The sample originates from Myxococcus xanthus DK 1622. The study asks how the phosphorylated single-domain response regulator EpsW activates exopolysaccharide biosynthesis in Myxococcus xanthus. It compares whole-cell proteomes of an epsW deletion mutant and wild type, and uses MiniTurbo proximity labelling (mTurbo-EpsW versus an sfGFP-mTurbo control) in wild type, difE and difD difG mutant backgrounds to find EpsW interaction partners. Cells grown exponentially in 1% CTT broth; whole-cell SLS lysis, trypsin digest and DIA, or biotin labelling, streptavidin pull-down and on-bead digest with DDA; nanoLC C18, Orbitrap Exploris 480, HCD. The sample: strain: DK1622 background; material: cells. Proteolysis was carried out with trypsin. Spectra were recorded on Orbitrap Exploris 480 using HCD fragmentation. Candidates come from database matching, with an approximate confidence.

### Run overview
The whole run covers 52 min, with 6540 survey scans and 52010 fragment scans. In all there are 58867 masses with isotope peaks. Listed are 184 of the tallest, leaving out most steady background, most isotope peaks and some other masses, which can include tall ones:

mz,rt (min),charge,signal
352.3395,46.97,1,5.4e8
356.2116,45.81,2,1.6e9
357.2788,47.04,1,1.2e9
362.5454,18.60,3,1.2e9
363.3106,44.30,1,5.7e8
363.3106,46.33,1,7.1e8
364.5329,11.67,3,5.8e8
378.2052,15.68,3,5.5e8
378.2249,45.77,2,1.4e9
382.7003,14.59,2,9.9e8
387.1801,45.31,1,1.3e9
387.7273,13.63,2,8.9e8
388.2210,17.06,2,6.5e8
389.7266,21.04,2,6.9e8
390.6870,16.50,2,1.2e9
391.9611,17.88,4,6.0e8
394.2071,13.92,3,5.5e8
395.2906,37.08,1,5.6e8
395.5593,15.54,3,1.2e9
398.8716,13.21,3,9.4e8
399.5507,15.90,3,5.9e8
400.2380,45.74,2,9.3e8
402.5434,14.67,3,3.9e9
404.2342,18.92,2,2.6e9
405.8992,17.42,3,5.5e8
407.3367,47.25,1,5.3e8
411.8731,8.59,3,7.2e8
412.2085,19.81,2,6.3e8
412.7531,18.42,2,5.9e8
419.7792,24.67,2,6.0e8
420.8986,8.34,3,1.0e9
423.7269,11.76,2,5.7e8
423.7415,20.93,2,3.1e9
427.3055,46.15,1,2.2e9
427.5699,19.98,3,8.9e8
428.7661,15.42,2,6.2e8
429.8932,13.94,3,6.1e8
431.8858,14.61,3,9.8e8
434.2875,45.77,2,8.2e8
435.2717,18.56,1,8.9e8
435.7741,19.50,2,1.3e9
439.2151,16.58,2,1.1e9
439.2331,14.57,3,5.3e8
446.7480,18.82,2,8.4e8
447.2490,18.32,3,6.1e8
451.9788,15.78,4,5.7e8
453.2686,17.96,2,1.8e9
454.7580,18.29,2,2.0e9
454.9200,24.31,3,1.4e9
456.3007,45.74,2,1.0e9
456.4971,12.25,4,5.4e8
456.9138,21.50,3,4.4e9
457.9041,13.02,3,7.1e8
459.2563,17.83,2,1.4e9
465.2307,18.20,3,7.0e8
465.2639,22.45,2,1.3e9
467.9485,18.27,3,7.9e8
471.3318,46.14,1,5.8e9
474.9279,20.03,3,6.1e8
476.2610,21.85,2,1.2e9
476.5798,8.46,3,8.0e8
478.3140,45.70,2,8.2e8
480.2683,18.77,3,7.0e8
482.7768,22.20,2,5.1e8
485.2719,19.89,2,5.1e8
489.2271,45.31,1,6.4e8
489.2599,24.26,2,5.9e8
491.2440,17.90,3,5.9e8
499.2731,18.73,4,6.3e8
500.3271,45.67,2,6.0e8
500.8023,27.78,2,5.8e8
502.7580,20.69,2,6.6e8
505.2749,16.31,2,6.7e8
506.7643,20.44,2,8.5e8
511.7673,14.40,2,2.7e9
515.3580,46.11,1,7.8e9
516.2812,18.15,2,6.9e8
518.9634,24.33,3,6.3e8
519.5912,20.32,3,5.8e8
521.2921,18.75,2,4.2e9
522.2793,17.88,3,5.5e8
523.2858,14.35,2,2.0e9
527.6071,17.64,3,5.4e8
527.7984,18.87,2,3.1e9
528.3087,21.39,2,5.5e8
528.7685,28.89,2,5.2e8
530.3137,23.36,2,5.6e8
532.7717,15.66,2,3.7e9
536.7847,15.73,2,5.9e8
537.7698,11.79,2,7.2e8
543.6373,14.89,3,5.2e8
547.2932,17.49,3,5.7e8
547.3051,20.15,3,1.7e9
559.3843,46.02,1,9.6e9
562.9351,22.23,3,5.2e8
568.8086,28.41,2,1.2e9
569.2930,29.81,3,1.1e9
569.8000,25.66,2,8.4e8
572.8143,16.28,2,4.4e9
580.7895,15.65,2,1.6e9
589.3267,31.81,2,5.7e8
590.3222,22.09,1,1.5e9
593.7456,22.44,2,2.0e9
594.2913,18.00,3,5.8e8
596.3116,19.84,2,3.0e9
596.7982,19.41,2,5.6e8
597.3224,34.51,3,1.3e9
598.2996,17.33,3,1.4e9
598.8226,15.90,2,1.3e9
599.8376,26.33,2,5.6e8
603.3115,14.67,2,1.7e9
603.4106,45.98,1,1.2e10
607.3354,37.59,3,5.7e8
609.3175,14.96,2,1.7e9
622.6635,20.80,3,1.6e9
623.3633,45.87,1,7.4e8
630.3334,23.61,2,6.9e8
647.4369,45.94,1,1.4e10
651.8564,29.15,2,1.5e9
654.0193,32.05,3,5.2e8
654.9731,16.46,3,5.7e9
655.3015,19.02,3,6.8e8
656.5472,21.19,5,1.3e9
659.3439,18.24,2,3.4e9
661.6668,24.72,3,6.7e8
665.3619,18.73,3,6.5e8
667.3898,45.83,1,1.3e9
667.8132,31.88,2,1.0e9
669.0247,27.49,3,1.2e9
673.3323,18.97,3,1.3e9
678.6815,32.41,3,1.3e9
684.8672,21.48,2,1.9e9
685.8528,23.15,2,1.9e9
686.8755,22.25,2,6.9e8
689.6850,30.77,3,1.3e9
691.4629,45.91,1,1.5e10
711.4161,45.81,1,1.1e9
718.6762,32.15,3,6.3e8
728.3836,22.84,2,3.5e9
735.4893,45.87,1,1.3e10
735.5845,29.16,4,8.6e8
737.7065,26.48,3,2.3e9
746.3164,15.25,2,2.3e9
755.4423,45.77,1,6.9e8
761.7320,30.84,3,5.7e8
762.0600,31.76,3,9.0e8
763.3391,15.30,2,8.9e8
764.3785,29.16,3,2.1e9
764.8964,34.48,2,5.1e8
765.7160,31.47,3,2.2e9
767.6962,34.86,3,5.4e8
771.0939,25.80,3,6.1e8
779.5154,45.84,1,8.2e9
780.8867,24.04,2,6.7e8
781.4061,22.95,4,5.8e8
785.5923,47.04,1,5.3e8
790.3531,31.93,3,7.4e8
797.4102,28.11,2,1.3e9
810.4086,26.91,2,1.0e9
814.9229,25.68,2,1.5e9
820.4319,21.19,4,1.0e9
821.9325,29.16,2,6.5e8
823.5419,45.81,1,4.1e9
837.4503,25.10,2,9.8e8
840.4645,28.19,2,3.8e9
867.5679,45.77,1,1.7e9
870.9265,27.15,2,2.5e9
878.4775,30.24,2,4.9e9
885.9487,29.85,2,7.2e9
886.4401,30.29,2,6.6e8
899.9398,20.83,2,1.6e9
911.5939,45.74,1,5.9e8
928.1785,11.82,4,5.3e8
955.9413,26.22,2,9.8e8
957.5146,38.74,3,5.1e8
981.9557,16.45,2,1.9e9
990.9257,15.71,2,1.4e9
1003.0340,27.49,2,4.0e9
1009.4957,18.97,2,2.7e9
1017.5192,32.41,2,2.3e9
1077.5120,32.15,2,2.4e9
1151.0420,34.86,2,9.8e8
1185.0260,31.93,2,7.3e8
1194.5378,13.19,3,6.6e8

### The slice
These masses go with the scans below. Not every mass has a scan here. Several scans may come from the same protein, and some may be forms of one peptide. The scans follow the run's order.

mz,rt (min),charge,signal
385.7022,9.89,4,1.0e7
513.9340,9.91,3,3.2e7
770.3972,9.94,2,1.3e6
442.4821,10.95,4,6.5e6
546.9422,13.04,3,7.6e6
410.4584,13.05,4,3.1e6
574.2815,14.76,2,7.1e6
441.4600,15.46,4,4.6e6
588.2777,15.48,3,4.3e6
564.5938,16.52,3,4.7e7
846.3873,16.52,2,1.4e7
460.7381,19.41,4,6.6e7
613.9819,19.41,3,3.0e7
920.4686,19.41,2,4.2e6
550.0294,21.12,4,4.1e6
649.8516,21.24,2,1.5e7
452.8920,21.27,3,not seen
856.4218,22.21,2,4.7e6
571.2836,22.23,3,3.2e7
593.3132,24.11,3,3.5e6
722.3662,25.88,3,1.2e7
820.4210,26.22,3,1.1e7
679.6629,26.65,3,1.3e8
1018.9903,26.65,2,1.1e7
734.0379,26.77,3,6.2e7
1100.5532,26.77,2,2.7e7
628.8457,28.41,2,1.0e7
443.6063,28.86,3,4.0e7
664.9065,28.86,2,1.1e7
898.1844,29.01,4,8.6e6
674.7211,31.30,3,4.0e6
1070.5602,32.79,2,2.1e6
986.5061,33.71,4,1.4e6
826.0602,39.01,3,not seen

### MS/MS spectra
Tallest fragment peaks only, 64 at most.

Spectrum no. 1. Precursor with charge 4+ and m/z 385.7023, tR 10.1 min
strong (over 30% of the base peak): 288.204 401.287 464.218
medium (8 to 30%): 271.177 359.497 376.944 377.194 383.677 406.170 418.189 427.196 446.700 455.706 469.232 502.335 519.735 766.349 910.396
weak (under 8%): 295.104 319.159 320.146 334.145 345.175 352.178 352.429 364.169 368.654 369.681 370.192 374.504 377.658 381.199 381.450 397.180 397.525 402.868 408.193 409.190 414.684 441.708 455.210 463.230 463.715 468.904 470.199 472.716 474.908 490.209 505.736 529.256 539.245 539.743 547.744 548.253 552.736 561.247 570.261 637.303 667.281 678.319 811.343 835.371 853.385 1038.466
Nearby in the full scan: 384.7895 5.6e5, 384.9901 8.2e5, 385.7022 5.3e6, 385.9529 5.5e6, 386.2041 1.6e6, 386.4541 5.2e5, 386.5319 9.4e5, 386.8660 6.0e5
Putative peptide: VHRDEESGQTIIR
Match confidence: very strong
Runners-up: none
Protein: Elongation factor G 1 (fusA1, Q1D9P5)
Marked peaks: y2-NH3 271.177 | y2 288.204 | b5++ 319.159 | precursor-H2O++++ 381.199 | precursor-NH3++++ 381.450 | b6++ 383.677 | y3 401.287 | b7-H2O++ 418.189 | b7++ 427.196 | b8-H2O++ 446.700 | b8++ 455.706 | y4 502.335 | b9++ 519.735 | b10-H2O++ 561.247 | b10++ 570.261 | b5 637.303 | b6 766.349 | b7-H2O 835.371 | b7 853.385 | b8 910.396 | b9 1038.466

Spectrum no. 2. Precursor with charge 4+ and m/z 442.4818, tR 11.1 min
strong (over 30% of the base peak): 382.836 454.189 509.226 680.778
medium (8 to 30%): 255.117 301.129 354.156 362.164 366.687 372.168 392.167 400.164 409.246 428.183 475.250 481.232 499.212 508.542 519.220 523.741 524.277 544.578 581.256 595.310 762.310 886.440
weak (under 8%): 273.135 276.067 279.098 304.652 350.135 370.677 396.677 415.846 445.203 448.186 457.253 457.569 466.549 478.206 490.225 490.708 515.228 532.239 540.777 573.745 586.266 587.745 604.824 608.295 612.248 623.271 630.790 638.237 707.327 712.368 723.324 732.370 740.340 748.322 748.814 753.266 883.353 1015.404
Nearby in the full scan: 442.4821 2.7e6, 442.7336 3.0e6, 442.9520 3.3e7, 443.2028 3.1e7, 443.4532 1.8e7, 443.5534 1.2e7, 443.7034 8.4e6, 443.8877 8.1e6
Putative peptide: ETISQKGEFAYTHKK
Match confidence: weak
Runners-up: none
Protein: Elongation factor G 1 (fusA1, Q1D9P5), if the peptide is right
Marked peaks: y12+++ 475.250 | y9++ 540.777 | y10++ 604.824 | y12++ 712.368

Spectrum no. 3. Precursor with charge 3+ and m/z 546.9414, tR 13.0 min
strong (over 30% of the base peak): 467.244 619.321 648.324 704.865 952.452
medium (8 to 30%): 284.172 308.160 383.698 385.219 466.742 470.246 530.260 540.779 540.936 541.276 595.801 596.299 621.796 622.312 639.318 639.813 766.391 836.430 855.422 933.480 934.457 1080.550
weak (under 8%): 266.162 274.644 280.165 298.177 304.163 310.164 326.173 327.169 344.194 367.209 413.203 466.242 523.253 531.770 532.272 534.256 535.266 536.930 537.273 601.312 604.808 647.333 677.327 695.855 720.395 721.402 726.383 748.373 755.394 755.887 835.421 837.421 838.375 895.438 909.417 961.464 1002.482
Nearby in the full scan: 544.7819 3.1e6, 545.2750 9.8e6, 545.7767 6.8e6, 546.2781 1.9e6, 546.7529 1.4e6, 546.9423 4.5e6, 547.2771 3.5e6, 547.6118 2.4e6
Putative peptide: ETISQKGEFAYTHK
Match confidence: very strong
Runners-up: none
Protein: Elongation factor G 1 (fusA1, Q1D9P5)
Marked peaks: y2-H2O 266.162 | y4++ 274.644 | y2 284.172 | y5++ 310.164 | b3-H2O 326.173 | int. SQK 344.194 | y3-H2O 367.209 | y6++ 383.698 | y3 385.219 | b4-H2O 413.203 | y12+++ 470.246 | y9-H2O++ 531.770 | y9-NH3++ 532.272 | b10-H2O++ 537.273 | y9++ 540.779 | precursor-H2O+++ 540.936 | precursor-H2O+++ 13C 541.276 | y10-H2O++ 595.801 | y10-NH3++ 596.299 | y5-H2O 601.312 | y10++ 604.808 | y5 619.321 | y11-H2O++ 639.318 | y11-NH3++ 639.813 | y11++ 648.324 | y12-H2O++ 695.855 | y12++ 704.865 | b7-H2O 726.383 | y6-H2O 748.373 | y13++ 755.394 | y6 766.391 | b8-H2O 855.422 | y7 895.438 | y8 952.452 | b9-H2O 1002.482 | y9 1080.550

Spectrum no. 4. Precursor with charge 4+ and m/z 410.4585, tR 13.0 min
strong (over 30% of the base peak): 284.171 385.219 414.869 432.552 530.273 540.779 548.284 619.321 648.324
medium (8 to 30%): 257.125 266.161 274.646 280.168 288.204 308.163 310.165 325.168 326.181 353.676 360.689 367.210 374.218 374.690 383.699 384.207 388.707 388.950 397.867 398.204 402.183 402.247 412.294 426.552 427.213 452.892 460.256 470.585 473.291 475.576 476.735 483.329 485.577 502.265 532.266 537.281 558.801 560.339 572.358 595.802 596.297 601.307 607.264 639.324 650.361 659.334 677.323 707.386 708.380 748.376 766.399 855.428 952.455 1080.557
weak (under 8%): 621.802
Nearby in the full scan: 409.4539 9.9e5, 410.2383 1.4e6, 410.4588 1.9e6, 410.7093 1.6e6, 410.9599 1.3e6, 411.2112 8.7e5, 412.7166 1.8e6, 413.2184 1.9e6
The same neutral mass as scan 3, at another charge and at about the same time. Shared peaks include that scan's y4++, y5, y5++, y6++, y8, y9, y9++ and y11++.
Putative peptide: ETISQKGEFAYTHK
Match confidence: very strong
Runners-up: none
Protein: Elongation factor G 1 (fusA1, Q1D9P5)
Marked peaks: y2-H2O 266.161 | y4++ 274.646 | y2 284.171 | y5++ 310.165 | y3-H2O 367.210 | y6-H2O++ 374.690 | y6++ 383.699 | y3 385.219 | y11+++ 432.552 | y8++ 476.735 | y4-H2O 530.273 | y9-NH3++ 532.266 | y9++ 540.779 | y4 548.284 | y10-H2O++ 595.802 | y10-NH3++ 596.297 | y5-H2O 601.307 | y5 619.321 | y11-H2O++ 639.324 | y11++ 648.324 | y6-H2O 748.376 | b8-H2O 855.428 | y8 952.455 | y9 1080.557

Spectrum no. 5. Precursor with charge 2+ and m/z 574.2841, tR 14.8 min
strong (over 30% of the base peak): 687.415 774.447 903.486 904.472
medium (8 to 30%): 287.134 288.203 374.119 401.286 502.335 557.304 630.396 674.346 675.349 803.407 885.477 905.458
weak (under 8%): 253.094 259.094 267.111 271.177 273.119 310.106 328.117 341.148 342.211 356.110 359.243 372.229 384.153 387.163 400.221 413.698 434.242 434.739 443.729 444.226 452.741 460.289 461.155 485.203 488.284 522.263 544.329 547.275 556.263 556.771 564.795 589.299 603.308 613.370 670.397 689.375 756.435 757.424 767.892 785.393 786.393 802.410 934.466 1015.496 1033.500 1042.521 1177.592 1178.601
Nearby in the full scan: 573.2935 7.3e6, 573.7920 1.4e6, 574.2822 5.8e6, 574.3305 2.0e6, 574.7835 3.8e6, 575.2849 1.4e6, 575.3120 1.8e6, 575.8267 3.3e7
Relative to scan 1, the neutral mass is about 392.23 Da lighter. Shared peaks include that scan's y2, y3 and y4. Moved by the same mass: that scan's b6 to 374.119 (b3 here), b7 to 461.155 (b4 here).
Putative peptide: DEESGQTIIR
Match confidence: very strong
Runners-up: none
Protein: Elongation factor G 1 (fusA1, Q1D9P5)
Marked peaks: int. EE 259.094 | y2-NH3 271.177 | int. SGQ 273.119 | int. GQT 287.134 | y2 288.203 | b3-H2O 356.110 | b3 374.119 | int. GQTI 400.221 | y3 401.286 | b4 461.155 | y4 502.335 | y5-NH3 613.370 | y5 630.396 | y6 687.415 | y7-H2O 756.435 | y7-NH3 757.424 | y7 774.447 | y8-H2O 885.477 | y8 903.486 | y9-NH3 1015.496

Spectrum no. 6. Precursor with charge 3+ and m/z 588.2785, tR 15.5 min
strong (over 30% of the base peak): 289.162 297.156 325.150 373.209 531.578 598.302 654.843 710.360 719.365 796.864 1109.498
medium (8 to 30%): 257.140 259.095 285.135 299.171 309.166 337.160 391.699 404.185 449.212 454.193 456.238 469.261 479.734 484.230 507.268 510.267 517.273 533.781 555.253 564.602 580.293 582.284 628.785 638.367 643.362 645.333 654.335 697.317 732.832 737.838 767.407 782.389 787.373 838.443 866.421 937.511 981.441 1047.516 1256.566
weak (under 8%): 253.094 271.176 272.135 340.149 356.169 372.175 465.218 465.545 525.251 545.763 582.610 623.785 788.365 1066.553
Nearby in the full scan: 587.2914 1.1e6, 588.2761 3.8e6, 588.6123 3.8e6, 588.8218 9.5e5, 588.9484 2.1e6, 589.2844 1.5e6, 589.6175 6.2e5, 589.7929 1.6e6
Putative peptide: AVGAAHFPDDHQLDNR
Match confidence: very strong
Runners-up: none
Protein: Glycine oxidase ThiO (thiO, Q1D4L7)
Marked peaks: a4 271.176 | y2-NH3 272.135 | y2 289.162 | b4 299.171 | int. GAAH 337.160 | int. AHF 356.169 | y6++ 391.699 | y3 404.185 | y7++ 449.212 | b6 507.268 | y4 517.273 | y14+++ 531.578 | y9++ 555.253 | y15+++ 564.602 | precursor-NH3+++ 582.610 | b12++ 623.785 | y10++ 628.785 | y5 645.333 | b7 654.335 | y11++ 697.317 | y12++ 732.832 | b14++ 737.838 | y6 782.389 | y14++ 796.864 | b9 866.421 | b10 981.441 | y9 1109.498 | y10 1256.566

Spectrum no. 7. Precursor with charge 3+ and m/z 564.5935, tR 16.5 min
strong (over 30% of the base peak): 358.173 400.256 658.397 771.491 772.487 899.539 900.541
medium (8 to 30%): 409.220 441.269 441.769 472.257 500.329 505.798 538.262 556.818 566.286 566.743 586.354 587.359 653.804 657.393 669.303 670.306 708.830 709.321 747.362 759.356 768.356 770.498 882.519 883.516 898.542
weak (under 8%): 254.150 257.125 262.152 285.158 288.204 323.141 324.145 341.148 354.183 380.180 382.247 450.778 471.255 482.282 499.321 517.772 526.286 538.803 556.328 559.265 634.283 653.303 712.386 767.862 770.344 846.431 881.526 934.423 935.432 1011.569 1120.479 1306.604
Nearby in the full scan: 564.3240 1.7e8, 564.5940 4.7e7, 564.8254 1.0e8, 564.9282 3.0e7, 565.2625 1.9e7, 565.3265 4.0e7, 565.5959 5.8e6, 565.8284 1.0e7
Putative peptide: SATQGKGEYTMEFSR
Match confidence: strong
Runners-up: none
Protein: Elongation factor G 1 (fusA1, Q1D9P5)
Marked peaks: y2 262.152 | b8++ 380.180 | y3 409.220 | y4 538.262 | y5 669.303 | b8 759.356 | y6 770.344
Likely co-fragmented peptide: TQQIASVPVGK (2+), giving b3 358.173 | y4 400.256 | b4 471.255 | y5 499.321 | y6 586.354 | y7 657.393 | y9 898.542

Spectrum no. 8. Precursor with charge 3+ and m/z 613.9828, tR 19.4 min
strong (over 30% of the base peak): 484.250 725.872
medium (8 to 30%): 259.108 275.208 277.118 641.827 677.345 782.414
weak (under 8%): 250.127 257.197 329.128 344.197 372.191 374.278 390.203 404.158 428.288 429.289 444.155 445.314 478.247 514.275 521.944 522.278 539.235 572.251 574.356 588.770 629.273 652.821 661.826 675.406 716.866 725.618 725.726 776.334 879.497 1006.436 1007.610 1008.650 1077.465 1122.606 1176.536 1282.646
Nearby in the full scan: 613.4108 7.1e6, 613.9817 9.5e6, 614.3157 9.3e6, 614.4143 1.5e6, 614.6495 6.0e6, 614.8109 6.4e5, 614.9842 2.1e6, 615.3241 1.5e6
Putative peptide: EFIPAC(cam)DKGFTEAVKK
Match confidence: very strong
Runners-up: none
Protein: Elongation factor G 1 (fusA1, Q1D9P5)
Marked peaks: y2-H2O 257.197 | b2-H2O 259.108 | y2 275.208 | b2 277.118 | int. PAC(cam) 329.128 | b3-H2O 372.191 | y3 374.278 | b3 390.203 | int. C(cam)DK 404.158 | y4-NH3 428.288 | int. PAC(cam)D 444.155 | y4 445.314 | y13+++ 484.250 | y14+++ 521.944 | y14+++ 13C 522.278 | int. PAC(cam)DK 572.251 | y5 574.356 | int. PAC(cam)DKG 629.273 | y11++ 641.827 | y6 675.406 | y12++ 677.345 | y13-H2O++ 716.866 | y13++ 725.872 | y14++ 782.414 | y8 879.497 | y10 1122.606 | y11 1282.646

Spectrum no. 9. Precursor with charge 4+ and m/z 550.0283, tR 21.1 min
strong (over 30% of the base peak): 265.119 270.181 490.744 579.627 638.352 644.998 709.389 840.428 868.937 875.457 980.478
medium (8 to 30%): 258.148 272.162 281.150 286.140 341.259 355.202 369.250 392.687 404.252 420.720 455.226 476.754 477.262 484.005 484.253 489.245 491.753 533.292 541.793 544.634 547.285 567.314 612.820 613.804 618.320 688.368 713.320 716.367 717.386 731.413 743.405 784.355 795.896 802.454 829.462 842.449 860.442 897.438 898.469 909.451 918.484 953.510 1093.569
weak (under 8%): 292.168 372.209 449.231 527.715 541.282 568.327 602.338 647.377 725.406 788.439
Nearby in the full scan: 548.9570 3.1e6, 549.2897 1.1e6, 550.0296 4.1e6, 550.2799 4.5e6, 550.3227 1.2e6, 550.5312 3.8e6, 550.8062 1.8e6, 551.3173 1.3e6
Putative peptide: YTPVPRNESEALMAAYKEK
Match confidence: very strong
Runners-up: none
Protein: Elongation factor G 1 (fusA1, Q1D9P5)
Marked peaks: y2-H2O 258.148 | b2 265.119 | int. YK 292.168 | y6++ 355.202 | y3 404.252 | y7++ 420.720 | y8++ 477.262 | y17++++ 484.005 | y17++++ 13C 484.253 | y14+++ 547.285 | y4 567.314 | y15+++ 579.627 | b11-H2O++ 613.804 | y5 638.352 | y17+++ 644.998 | y6 709.389 | int. PRNESE 713.320 | y7 840.428 | y15++ 868.937 | b16++ 897.438 | y16++ 918.484 | y8 953.510

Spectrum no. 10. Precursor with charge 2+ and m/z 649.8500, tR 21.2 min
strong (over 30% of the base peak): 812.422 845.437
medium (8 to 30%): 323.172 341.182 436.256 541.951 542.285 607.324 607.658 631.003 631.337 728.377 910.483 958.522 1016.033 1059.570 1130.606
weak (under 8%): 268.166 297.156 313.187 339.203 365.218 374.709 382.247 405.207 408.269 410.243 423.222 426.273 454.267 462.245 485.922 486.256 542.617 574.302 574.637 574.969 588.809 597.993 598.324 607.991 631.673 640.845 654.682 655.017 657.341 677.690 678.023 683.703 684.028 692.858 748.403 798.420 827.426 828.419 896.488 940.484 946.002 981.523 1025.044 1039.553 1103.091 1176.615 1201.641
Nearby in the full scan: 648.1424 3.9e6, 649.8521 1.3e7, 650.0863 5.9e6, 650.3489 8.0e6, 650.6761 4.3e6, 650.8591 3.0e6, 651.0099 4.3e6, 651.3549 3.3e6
Putative peptide: PAATIPTIETER
Match confidence: very strong
Runners-up: none
Protein: Acetyltransferase, GNAT family (MXAN_5306, Q1D1L6)
Marked peaks: a4 313.187 | b4-H2O 323.172 | b4 341.182 | y3 405.207 | y7++ 423.222 | a5 426.273 | b5-H2O 436.256 | b5 454.267 | int. PTIET 542.285 | precursor-H2O++ 640.845 | y7-H2O 827.426 | y7 845.437 | y8 958.522 | y9 1059.570 | y10 1130.606 | y11 1201.641

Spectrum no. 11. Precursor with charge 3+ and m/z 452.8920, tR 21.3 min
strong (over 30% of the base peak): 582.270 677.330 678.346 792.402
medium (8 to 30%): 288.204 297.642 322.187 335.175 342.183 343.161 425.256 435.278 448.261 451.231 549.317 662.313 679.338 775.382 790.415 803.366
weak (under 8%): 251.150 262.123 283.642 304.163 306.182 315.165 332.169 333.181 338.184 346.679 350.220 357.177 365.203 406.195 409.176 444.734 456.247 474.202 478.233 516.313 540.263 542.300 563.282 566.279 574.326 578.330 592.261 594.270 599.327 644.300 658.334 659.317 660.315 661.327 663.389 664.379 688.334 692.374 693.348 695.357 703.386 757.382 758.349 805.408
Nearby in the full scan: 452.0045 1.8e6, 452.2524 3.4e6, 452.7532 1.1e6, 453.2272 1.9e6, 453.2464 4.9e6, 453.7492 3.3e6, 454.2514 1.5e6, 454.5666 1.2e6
Putative peptide: YKGEPSLMFER
Match confidence: strong
Runners-up: none
Protein: Acetyltransferase, GNAT family (MXAN_5306, Q1D1L6)
Marked peaks: y2 304.163 | y3 451.231 | b4 478.233 | y4 582.270 | b6-H2O 644.300 | b6 662.313 | y5 695.357 | b7-H2O 757.382
Likely co-fragmented peptide: LINDLMGK (2+), giving y3 335.175 | y4 448.261 | b4 456.247 | y6 677.330 | y7 790.415

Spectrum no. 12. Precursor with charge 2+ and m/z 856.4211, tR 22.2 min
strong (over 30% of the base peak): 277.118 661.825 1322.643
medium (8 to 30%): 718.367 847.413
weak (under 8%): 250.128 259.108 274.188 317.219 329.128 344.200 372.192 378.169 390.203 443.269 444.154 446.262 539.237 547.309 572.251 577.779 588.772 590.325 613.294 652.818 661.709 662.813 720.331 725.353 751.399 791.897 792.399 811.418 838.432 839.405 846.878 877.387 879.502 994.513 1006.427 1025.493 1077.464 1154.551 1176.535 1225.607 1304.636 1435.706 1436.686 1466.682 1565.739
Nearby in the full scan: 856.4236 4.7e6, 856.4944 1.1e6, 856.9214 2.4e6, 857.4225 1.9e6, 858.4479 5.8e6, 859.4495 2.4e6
Against scan 8, the neutral mass is about 128.10 Da lighter. Shared peaks include scan 8's b2 and b3. Moved by the same mass: scan 8's y4 to 317.219 (y3 here), y5 to 446.262 (y4 here), y6 to 547.309 (y5 here), y8 to 751.399 (y7 here), y10 to 994.513 (y9 here).
Putative peptide: EFIPAC(cam)DKGFTEAVK
Match confidence: very strong
Runners-up: none
Protein: Elongation factor G 1 (fusA1, Q1D9P5)
Marked peaks: b2-H2O 259.108 | b2 277.118 | y3 317.219 | int. PAC(cam) 329.128 | b3-H2O 372.192 | int. FTE 378.169 | b3 390.203 | int. PAC(cam)D 444.154 | y4 446.262 | y5 547.309 | int. PAC(cam)DK 572.251 | y10++ 577.779 | y11++ 613.294 | y12-H2O++ 652.818 | y12++ 661.825 | y13++ 718.367 | y7 751.399 | y14++ 791.897 | y14++ 13C 792.399 | precursor-H2O++ 847.413 | y8 879.502 | y9 994.513 | y10 1154.551 | y12-H2O 1304.636 | y12 1322.643 | b14 1565.739

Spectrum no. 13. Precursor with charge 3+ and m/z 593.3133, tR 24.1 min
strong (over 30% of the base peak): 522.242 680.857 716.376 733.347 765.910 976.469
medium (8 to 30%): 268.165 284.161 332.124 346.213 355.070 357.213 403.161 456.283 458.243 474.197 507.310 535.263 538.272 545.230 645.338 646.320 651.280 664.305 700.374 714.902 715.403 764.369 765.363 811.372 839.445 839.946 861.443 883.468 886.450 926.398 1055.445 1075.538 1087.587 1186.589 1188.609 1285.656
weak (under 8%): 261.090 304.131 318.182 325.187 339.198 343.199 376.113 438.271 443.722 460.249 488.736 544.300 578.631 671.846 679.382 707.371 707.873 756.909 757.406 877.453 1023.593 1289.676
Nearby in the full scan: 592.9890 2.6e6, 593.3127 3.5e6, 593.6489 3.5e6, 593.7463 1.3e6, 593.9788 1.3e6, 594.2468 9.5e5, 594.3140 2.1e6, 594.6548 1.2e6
Putative peptide: EGYAAAKPIILEPMM(ox)K
Match confidence: weak
Runners-up: EGYAAAKPIILEPM(ox)MK, weak
Localization is not certain.
Protein: Elongation factor G 1 (fusA1, Q1D9P5)
Marked peaks under the best match: b3-H2O 332.124 | b4-H2O 403.161 | y4-CH4SO 458.243 | b5-H2O 474.197 | y4 522.242 | y9++ 544.300 | b6-H2O 545.230 | y5 651.280 | y12++ 679.382 | y6-CH4SO 700.374 | y13++ 714.902 | y13++ 13C 715.403 | y6 764.369 | y7 877.453 | b9-H2O 883.468 | y9-CH4SO 1023.593 | y9 1087.587

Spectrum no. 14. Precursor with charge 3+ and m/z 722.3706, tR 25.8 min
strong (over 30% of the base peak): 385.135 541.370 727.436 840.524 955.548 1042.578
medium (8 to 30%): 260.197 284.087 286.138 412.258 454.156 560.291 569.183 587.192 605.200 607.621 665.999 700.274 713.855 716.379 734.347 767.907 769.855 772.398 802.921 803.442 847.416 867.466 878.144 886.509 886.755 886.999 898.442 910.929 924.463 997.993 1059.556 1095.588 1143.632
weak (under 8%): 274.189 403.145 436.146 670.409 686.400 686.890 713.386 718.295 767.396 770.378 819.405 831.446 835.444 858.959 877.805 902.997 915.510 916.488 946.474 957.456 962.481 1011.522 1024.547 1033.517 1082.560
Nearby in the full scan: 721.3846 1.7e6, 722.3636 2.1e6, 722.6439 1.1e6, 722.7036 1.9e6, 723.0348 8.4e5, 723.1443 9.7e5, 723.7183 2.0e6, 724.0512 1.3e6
Putative peptide: VAFNEASLHHLDATVAWQR
Match confidence: strong
Runners-up: none
Protein: Glycine oxidase ThiO (thiO, Q1D4L7)
Marked peaks: y4 560.291 | y13++ 767.396 | y14++ 802.921 | y7 831.446 | y16++ 924.463 | y8 946.474 | y17++ 997.993 | y18++ 1033.517 | y9 1059.556

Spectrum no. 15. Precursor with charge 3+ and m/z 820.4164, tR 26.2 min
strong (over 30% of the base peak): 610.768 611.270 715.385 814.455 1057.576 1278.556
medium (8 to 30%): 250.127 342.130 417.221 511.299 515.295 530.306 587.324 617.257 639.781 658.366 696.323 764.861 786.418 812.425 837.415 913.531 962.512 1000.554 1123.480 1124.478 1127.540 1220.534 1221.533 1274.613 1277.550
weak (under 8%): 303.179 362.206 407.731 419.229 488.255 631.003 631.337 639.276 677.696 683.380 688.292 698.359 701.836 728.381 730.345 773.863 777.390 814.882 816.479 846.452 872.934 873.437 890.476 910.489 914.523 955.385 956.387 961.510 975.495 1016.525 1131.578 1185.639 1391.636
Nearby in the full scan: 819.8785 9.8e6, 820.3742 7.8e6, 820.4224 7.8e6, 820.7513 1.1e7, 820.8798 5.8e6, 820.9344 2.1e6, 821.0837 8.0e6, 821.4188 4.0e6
Putative peptide: MKVEVQAPEDFQGSVVGQLNQR
Match confidence: very strong
Runners-up: none
Protein: Elongation factor G 1 (fusA1, Q1D9P5)
Marked peaks: y2 303.179 | int. PED 342.130 | y7++ 407.731 | y3 417.221 | b4 488.255 | y4 530.306 | b5 587.324 | int. PEDFQ 617.257 | y5 658.366 | b6-NH3 698.359 | b12++ 701.836 | b6 715.385 | b13++ 730.345 | b14-H2O++ 764.861 | b14++ 773.863 | b7 786.418 | y7 814.455 | b15-NH3++ 814.882 | y15++ 837.415 | b16++ 872.934 | b16++ 13C 873.437 | y8 913.531 | y9 1000.554 | y10 1057.576 | b10 1127.540 | y11 1185.639 | b11 1274.613

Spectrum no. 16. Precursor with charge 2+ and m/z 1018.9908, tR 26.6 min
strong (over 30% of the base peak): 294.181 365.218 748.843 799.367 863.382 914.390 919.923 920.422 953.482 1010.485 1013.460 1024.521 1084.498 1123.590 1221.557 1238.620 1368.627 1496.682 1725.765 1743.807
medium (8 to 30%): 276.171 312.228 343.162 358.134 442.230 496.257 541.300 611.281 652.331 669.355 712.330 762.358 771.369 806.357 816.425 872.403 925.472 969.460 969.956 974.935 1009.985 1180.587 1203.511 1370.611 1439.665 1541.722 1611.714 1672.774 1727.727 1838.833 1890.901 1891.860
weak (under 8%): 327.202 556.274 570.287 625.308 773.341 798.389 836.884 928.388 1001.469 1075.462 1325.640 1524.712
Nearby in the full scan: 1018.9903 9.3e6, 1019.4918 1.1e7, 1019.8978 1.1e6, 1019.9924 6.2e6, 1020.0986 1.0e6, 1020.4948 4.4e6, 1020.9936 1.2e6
Putative peptide: VVINDGAFHAVDSSEMAFK
Match confidence: very strong
Runners-up: none
Protein: Elongation factor G 1 (fusA1, Q1D9P5)
Marked peaks: y2-H2O 276.171 | y2 294.181 | b3 312.228 | int. VIN 327.202 | int. IND 343.162 | int. NDGA 358.134 | y3 365.218 | int. VIND 442.230 | y4 496.257 | b5 541.300 | y11++ 611.281 | y5 625.308 | b7-NH3 652.331 | b7 669.355 | y6 712.330 | y14++ 748.843 | b15-H2O++ 762.358 | b15++ 771.369 | y7 799.367 | y15++ 806.357 | b8 816.425 | b16++ 836.884 | y16++ 863.382 | b17++ 872.403 | y8 914.390 | y17++ 919.923 | y17++ 13C 920.422 | b9 953.482 | y18++ 969.460 | y18++ 13C 969.956 | precursor-H2O++ 1009.985 | precursor-NH3++ 1010.485 | y9 1013.460 | b10 1024.521 | y10 1084.498 | b11 1123.590 | y11 1221.557 | b12 1238.620 | b13 1325.640 | y12 1368.627 | y13 1439.665 | y14 1496.682 | b15-NH3 1524.712 | b15 1541.722 | y15 1611.714 | b16 1672.774 | y16 1725.765 | b17 1743.807 | y17 1838.833

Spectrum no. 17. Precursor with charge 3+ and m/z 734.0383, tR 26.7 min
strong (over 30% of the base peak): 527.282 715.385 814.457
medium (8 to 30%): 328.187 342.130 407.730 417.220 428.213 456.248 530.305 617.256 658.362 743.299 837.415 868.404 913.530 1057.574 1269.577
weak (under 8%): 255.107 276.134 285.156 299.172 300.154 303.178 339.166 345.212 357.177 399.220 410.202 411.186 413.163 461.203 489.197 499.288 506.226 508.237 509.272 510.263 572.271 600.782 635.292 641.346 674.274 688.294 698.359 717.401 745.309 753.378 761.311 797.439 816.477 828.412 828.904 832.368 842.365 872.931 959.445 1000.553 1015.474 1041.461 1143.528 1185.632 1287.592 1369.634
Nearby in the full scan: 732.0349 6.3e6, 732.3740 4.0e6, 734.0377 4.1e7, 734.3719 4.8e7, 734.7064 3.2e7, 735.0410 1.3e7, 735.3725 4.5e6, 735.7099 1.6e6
Compared with scan 15, this peptide measures about 259.13 Da lighter. The peaks in common include that scan's y5, y7, y7++, y8, y9, y10, y11 and y15++. Shifted by that mass: that scan's b5 to 328.187 (b3 here), b6 to 456.248 (b4 here), b7 to 527.282 (b5 here), b10 to 868.404 (b8 here), b11 to 1015.474 (b9 here).
Putative peptide: VEVQAPEDFQGSVVGQLNQR
Match confidence: very strong
Runners-up: none
Protein: Elongation factor G 1 (fusA1, Q1D9P5)
Marked peaks: int. FQ 276.134 | int. VGQ 285.156 | int. VQA 299.172 | y2 303.178 | b3 328.187 | int. EVQ-H2O 339.166 | int. PED 342.130 | int. EVQ 357.177 | y7-NH3++ 399.220 | y7++ 407.730 | y3 417.220 | int. EVQA 428.213 | b4 456.248 | int. PEDF 489.197 | a5 499.288 | b5-H2O 509.272 | b5 527.282 | y4 530.305 | int. PEDFQ 617.256 | y5 658.362 | int. PEDFQG 674.274 | y6-NH3 698.359 | y6 715.385 | b7 753.378 | y7 814.457 | y15-H2O++ 828.412 | y15-NH3++ 828.904 | y15++ 837.415 | b8 868.404 | y16++ 872.931 | y8 913.530 | y9 1000.553 | b9 1015.474 | y10 1057.574 | b10 1143.528 | y11 1185.632 | b12-H2O 1269.577 | b12 1287.592 | b13-NH3 1369.634

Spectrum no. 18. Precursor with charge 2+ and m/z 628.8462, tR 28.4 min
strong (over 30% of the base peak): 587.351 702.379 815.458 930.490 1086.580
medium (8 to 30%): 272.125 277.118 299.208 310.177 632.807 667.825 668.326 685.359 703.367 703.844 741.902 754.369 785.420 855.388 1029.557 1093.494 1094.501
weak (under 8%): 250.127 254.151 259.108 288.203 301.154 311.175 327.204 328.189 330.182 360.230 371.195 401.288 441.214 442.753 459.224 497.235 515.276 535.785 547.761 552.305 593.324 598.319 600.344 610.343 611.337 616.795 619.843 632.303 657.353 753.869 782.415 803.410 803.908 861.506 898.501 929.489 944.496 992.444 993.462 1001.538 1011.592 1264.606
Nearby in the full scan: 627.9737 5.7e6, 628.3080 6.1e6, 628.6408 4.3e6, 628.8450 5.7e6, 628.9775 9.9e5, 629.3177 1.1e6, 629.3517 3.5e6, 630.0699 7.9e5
Putative peptide: AVGVDLDGELLR
Match confidence: very strong
Runners-up: none
Protein: Glycine oxidase ThiO (thiO, Q1D4L7)
Marked peaks: int. GVD 272.125 | y2 288.203 | a4 299.208 | b4 327.204 | int. VDL 328.189 | int. VGVD 371.195 | y3 401.288 | y5 587.351 | y11++ 593.324 | precursor-H2O++ 619.843 | y6-NH3 685.359 | y6 702.379 | y7 815.458 | y8 930.490 | y9 1029.557 | y10 1086.580

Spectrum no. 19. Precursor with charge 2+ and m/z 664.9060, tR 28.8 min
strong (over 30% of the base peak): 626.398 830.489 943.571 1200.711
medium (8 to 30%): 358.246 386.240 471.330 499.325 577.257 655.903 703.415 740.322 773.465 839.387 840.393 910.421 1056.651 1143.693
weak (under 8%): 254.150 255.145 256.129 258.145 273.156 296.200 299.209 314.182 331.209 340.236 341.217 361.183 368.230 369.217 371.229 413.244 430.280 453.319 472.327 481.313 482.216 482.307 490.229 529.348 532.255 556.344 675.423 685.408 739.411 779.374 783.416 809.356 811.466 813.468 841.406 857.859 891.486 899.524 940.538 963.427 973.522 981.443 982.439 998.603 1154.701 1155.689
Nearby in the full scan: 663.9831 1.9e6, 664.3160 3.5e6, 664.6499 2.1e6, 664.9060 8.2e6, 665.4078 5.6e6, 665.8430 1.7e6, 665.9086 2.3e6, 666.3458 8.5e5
Putative peptide: KGSLIGFPVVGVR
Match confidence: very strong
Runners-up: none
Protein: Elongation factor G 1 (fusA1, Q1D9P5)
Marked peaks: b3-H2O 255.145 | b3-NH3 256.129 | int. GSL 258.145 | b3 273.156 | int. PVV 296.200 | y3-NH3 314.182 | y3 331.209 | a4 358.246 | b4-H2O 368.230 | b4-NH3 369.217 | int. GSLI 371.229 | b4 386.240 | y4 430.280 | a5 471.330 | b5-H2O 481.313 | b5 499.325 | y5 529.348 | b6 556.344 | y6 626.398 | precursor-H2O++ 655.903 | a7 675.423 | b7-H2O 685.408 | b7 703.415 | y7 773.465 | y8-NH3 813.468 | y8 830.489 | b9 899.524 | y9 943.571 | b10 998.603 | y10 1056.651 | y11 1143.693 | b12 1154.701 | y12 1200.711

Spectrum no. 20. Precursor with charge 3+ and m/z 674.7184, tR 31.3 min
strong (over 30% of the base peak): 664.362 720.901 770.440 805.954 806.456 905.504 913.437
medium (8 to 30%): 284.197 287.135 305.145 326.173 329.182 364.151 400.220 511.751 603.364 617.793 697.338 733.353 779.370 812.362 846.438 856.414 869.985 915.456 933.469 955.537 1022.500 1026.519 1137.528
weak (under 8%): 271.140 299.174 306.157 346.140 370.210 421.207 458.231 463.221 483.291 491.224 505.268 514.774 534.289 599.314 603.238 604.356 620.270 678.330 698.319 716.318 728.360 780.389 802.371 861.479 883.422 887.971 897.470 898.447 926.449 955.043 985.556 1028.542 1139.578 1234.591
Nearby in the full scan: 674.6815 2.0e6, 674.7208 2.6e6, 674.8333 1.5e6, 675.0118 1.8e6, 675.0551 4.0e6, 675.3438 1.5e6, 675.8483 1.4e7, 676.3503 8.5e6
Putative peptide: LVAQAVLGERPAVDLAPFR
Match confidence: very strong
Runners-up: none
Protein: Glycine oxidase ThiO (thiO, Q1D4L7)
Marked peaks: int. AQA 271.140 | b3 284.197 | int. VAQ 299.174 | int. VAQA 370.210 | b5 483.291 | y5 603.364 | y12++ 664.362 | y13++ 720.901 | y14++ 770.440 | y15++ 805.954 | y15++ 13C 806.456 | y16-NH3++ 861.479 | y16++ 869.985 | y17++ 905.504 | y18++ 955.043 | y18++ 13C 955.537 | y9 985.556

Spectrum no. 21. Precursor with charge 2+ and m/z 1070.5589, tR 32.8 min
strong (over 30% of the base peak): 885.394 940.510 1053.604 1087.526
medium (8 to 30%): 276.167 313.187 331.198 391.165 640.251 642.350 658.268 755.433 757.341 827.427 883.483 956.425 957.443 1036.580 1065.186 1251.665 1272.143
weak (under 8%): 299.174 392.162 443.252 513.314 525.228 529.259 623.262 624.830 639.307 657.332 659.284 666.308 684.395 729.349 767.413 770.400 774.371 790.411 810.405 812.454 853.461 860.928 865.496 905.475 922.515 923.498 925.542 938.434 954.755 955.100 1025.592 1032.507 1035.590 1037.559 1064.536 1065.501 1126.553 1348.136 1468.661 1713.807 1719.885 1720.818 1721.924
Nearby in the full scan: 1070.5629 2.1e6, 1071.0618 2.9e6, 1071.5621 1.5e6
Putative peptide: not identified

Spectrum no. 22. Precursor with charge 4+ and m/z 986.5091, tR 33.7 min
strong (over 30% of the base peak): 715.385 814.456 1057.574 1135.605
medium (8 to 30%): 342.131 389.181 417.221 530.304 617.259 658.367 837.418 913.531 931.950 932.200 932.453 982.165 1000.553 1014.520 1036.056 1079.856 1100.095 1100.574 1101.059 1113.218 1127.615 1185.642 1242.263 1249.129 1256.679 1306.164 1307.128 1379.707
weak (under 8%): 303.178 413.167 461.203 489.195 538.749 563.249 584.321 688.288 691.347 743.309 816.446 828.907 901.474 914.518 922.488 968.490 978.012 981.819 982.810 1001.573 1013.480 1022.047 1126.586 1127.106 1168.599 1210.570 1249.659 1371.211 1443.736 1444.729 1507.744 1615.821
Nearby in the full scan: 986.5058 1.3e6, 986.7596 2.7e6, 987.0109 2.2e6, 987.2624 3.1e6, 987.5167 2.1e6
Relative to scan 15, this peptide measures about 1483.78 Da heavier. Recurring here: scan 15's y4, y5, y7, y8, y9, y10, y11 and y15++. Shifted by that mass, divided by the ion's charge: scan 15's b12++ to 1443.736 (b26++ here).
Putative peptide: EGYAAAKPIILEPMMKVEVQAPEDFQGSVVGQLNQR
Match confidence: very strong
Runners-up: none
Protein: Elongation factor G 1 (fusA1, Q1D9P5)
Marked peaks: y2 303.178 | int. PED 342.131 | int. APED 413.167 | y3 417.221 | y4 530.304 | b6 563.249 | y11-H2O++ 584.321 | int. PEDFQ 617.259 | y5 658.367 | b7 691.347 | y6 715.385 | y7 814.456 | y15-NH3++ 828.907 | y15++ 837.418 | b9 901.474 | y8 913.531 | b18-NH3++ 978.012 | b27+++ 981.819 | y9 1000.553 | b19++ 1036.056 | y10 1057.574 | b20++ 1100.095 | y20++ 1100.574 | b21-H2O++ 1126.586 | b21-NH3++ 1127.106 | y30+++ 1127.615 | b21++ 1135.605 | y11-NH3 1168.599 | y11 1185.642 | b12 1256.679 | b24++ 1306.164 | b25++ 1379.707 | b26++ 1443.736 | b15 1615.821

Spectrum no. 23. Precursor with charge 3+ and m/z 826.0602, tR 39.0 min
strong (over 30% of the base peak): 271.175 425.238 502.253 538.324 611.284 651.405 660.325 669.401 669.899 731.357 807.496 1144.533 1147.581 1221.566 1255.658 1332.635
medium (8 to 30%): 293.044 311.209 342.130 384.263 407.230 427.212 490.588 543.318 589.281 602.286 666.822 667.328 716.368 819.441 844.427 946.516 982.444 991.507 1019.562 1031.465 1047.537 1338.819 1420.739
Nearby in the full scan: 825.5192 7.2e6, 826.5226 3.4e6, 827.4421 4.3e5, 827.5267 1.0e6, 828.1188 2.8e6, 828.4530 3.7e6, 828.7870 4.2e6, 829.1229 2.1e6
Putative peptide: AMTPDSEIWLPDEFLAASPEEK
Match confidence: strong
Runners-up: none
Protein: Uncharacterized protein (MXAN_0339, Q1DFG0)
Marked peaks: int. PDE 342.130 | y4 502.253 | y5 589.281 | int. PDEFL 602.286 | y6 660.325 | y12++ 666.822 | y12++ 13C 667.328 | y7 731.357 | y8 844.427 | y9 991.507 | b9 1031.465 | b10 1144.533 | y12 1332.635

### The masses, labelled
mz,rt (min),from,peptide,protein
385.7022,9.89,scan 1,VHRDEESGQTIIR,fusA1
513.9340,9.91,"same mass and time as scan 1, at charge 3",VHRDEESGQTIIR,fusA1
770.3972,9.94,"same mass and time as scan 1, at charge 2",VHRDEESGQTIIR,fusA1
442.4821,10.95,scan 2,ETISQKGEFAYTHKK (uncertain),"fusA1, if the peptide is right"
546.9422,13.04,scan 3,ETISQKGEFAYTHK,fusA1
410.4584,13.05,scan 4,ETISQKGEFAYTHK,fusA1
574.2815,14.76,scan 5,DEESGQTIIR,fusA1
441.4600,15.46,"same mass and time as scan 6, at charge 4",AVGAAHFPDDHQLDNR,thiO
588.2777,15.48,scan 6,AVGAAHFPDDHQLDNR,thiO
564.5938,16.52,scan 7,SATQGKGEYTMEFSR,fusA1
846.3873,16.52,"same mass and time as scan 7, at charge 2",SATQGKGEYTMEFSR,fusA1
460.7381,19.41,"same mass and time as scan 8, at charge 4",EFIPAC(cam)DKGFTEAVKK,fusA1
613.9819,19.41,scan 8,EFIPAC(cam)DKGFTEAVKK,fusA1
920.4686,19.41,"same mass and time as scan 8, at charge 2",EFIPAC(cam)DKGFTEAVKK,fusA1
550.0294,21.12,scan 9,YTPVPRNESEALMAAYKEK,fusA1
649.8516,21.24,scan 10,PAATIPTIETER,"Acetyltransferase, GNAT family (Q1D1L6)"
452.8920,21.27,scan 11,YKGEPSLMFER,"Acetyltransferase, GNAT family (Q1D1L6)"
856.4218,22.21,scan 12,EFIPAC(cam)DKGFTEAVK,fusA1
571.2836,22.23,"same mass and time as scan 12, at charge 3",EFIPAC(cam)DKGFTEAVK,fusA1
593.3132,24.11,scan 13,EGYAAAKPIILEPMM(ox)K (site uncertain),fusA1
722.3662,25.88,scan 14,VAFNEASLHHLDATVAWQR,thiO
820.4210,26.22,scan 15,MKVEVQAPEDFQGSVVGQLNQR,fusA1
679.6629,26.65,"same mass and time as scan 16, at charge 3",VVINDGAFHAVDSSEMAFK,fusA1
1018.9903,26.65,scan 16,VVINDGAFHAVDSSEMAFK,fusA1
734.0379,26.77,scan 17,VEVQAPEDFQGSVVGQLNQR,fusA1
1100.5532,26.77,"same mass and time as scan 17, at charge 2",VEVQAPEDFQGSVVGQLNQR,fusA1
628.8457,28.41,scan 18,AVGVDLDGELLR,thiO
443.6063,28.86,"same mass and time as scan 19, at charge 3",KGSLIGFPVVGVR,fusA1
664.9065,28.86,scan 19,KGSLIGFPVVGVR,fusA1
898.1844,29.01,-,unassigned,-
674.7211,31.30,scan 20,LVAQAVLGERPAVDLAPFR,thiO
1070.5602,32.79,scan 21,unassigned,-
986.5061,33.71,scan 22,EGYAAAKPIILEPMMKVEVQAPEDFQGSVVGQLNQR,fusA1
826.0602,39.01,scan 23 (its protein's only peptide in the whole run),AMTPDSEIWLPDEFLAASPEEK,Uncharacterized protein (Q1DFG0) (rests on one peptide)

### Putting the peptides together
- Scans 1, 3, 4, 5, 7, 8, 9, 12, 13, 15, 16, 17, 19 and 22: 13 peptides of Elongation factor G 1 (fusA1, Q1D9P5). These scans cover residues 439-451, 484-497, 538-584, 593-628 and 662-695 of its 704 residues. Scan 2 may belong here too.
- Scans 6, 14, 18 and 20: 4 peptides of Glycine oxidase ThiO (thiO, Q1D4L7). These scans cover residues 97-115, 140-155, 187-198 and 344-362 of its 372 residues.
- Scans 10 and 11: 2 peptides of Acetyltransferase, GNAT family (MXAN_5306, Q1D1L6). These scans cover residues 2-13 and 164-174 of its 182 residues.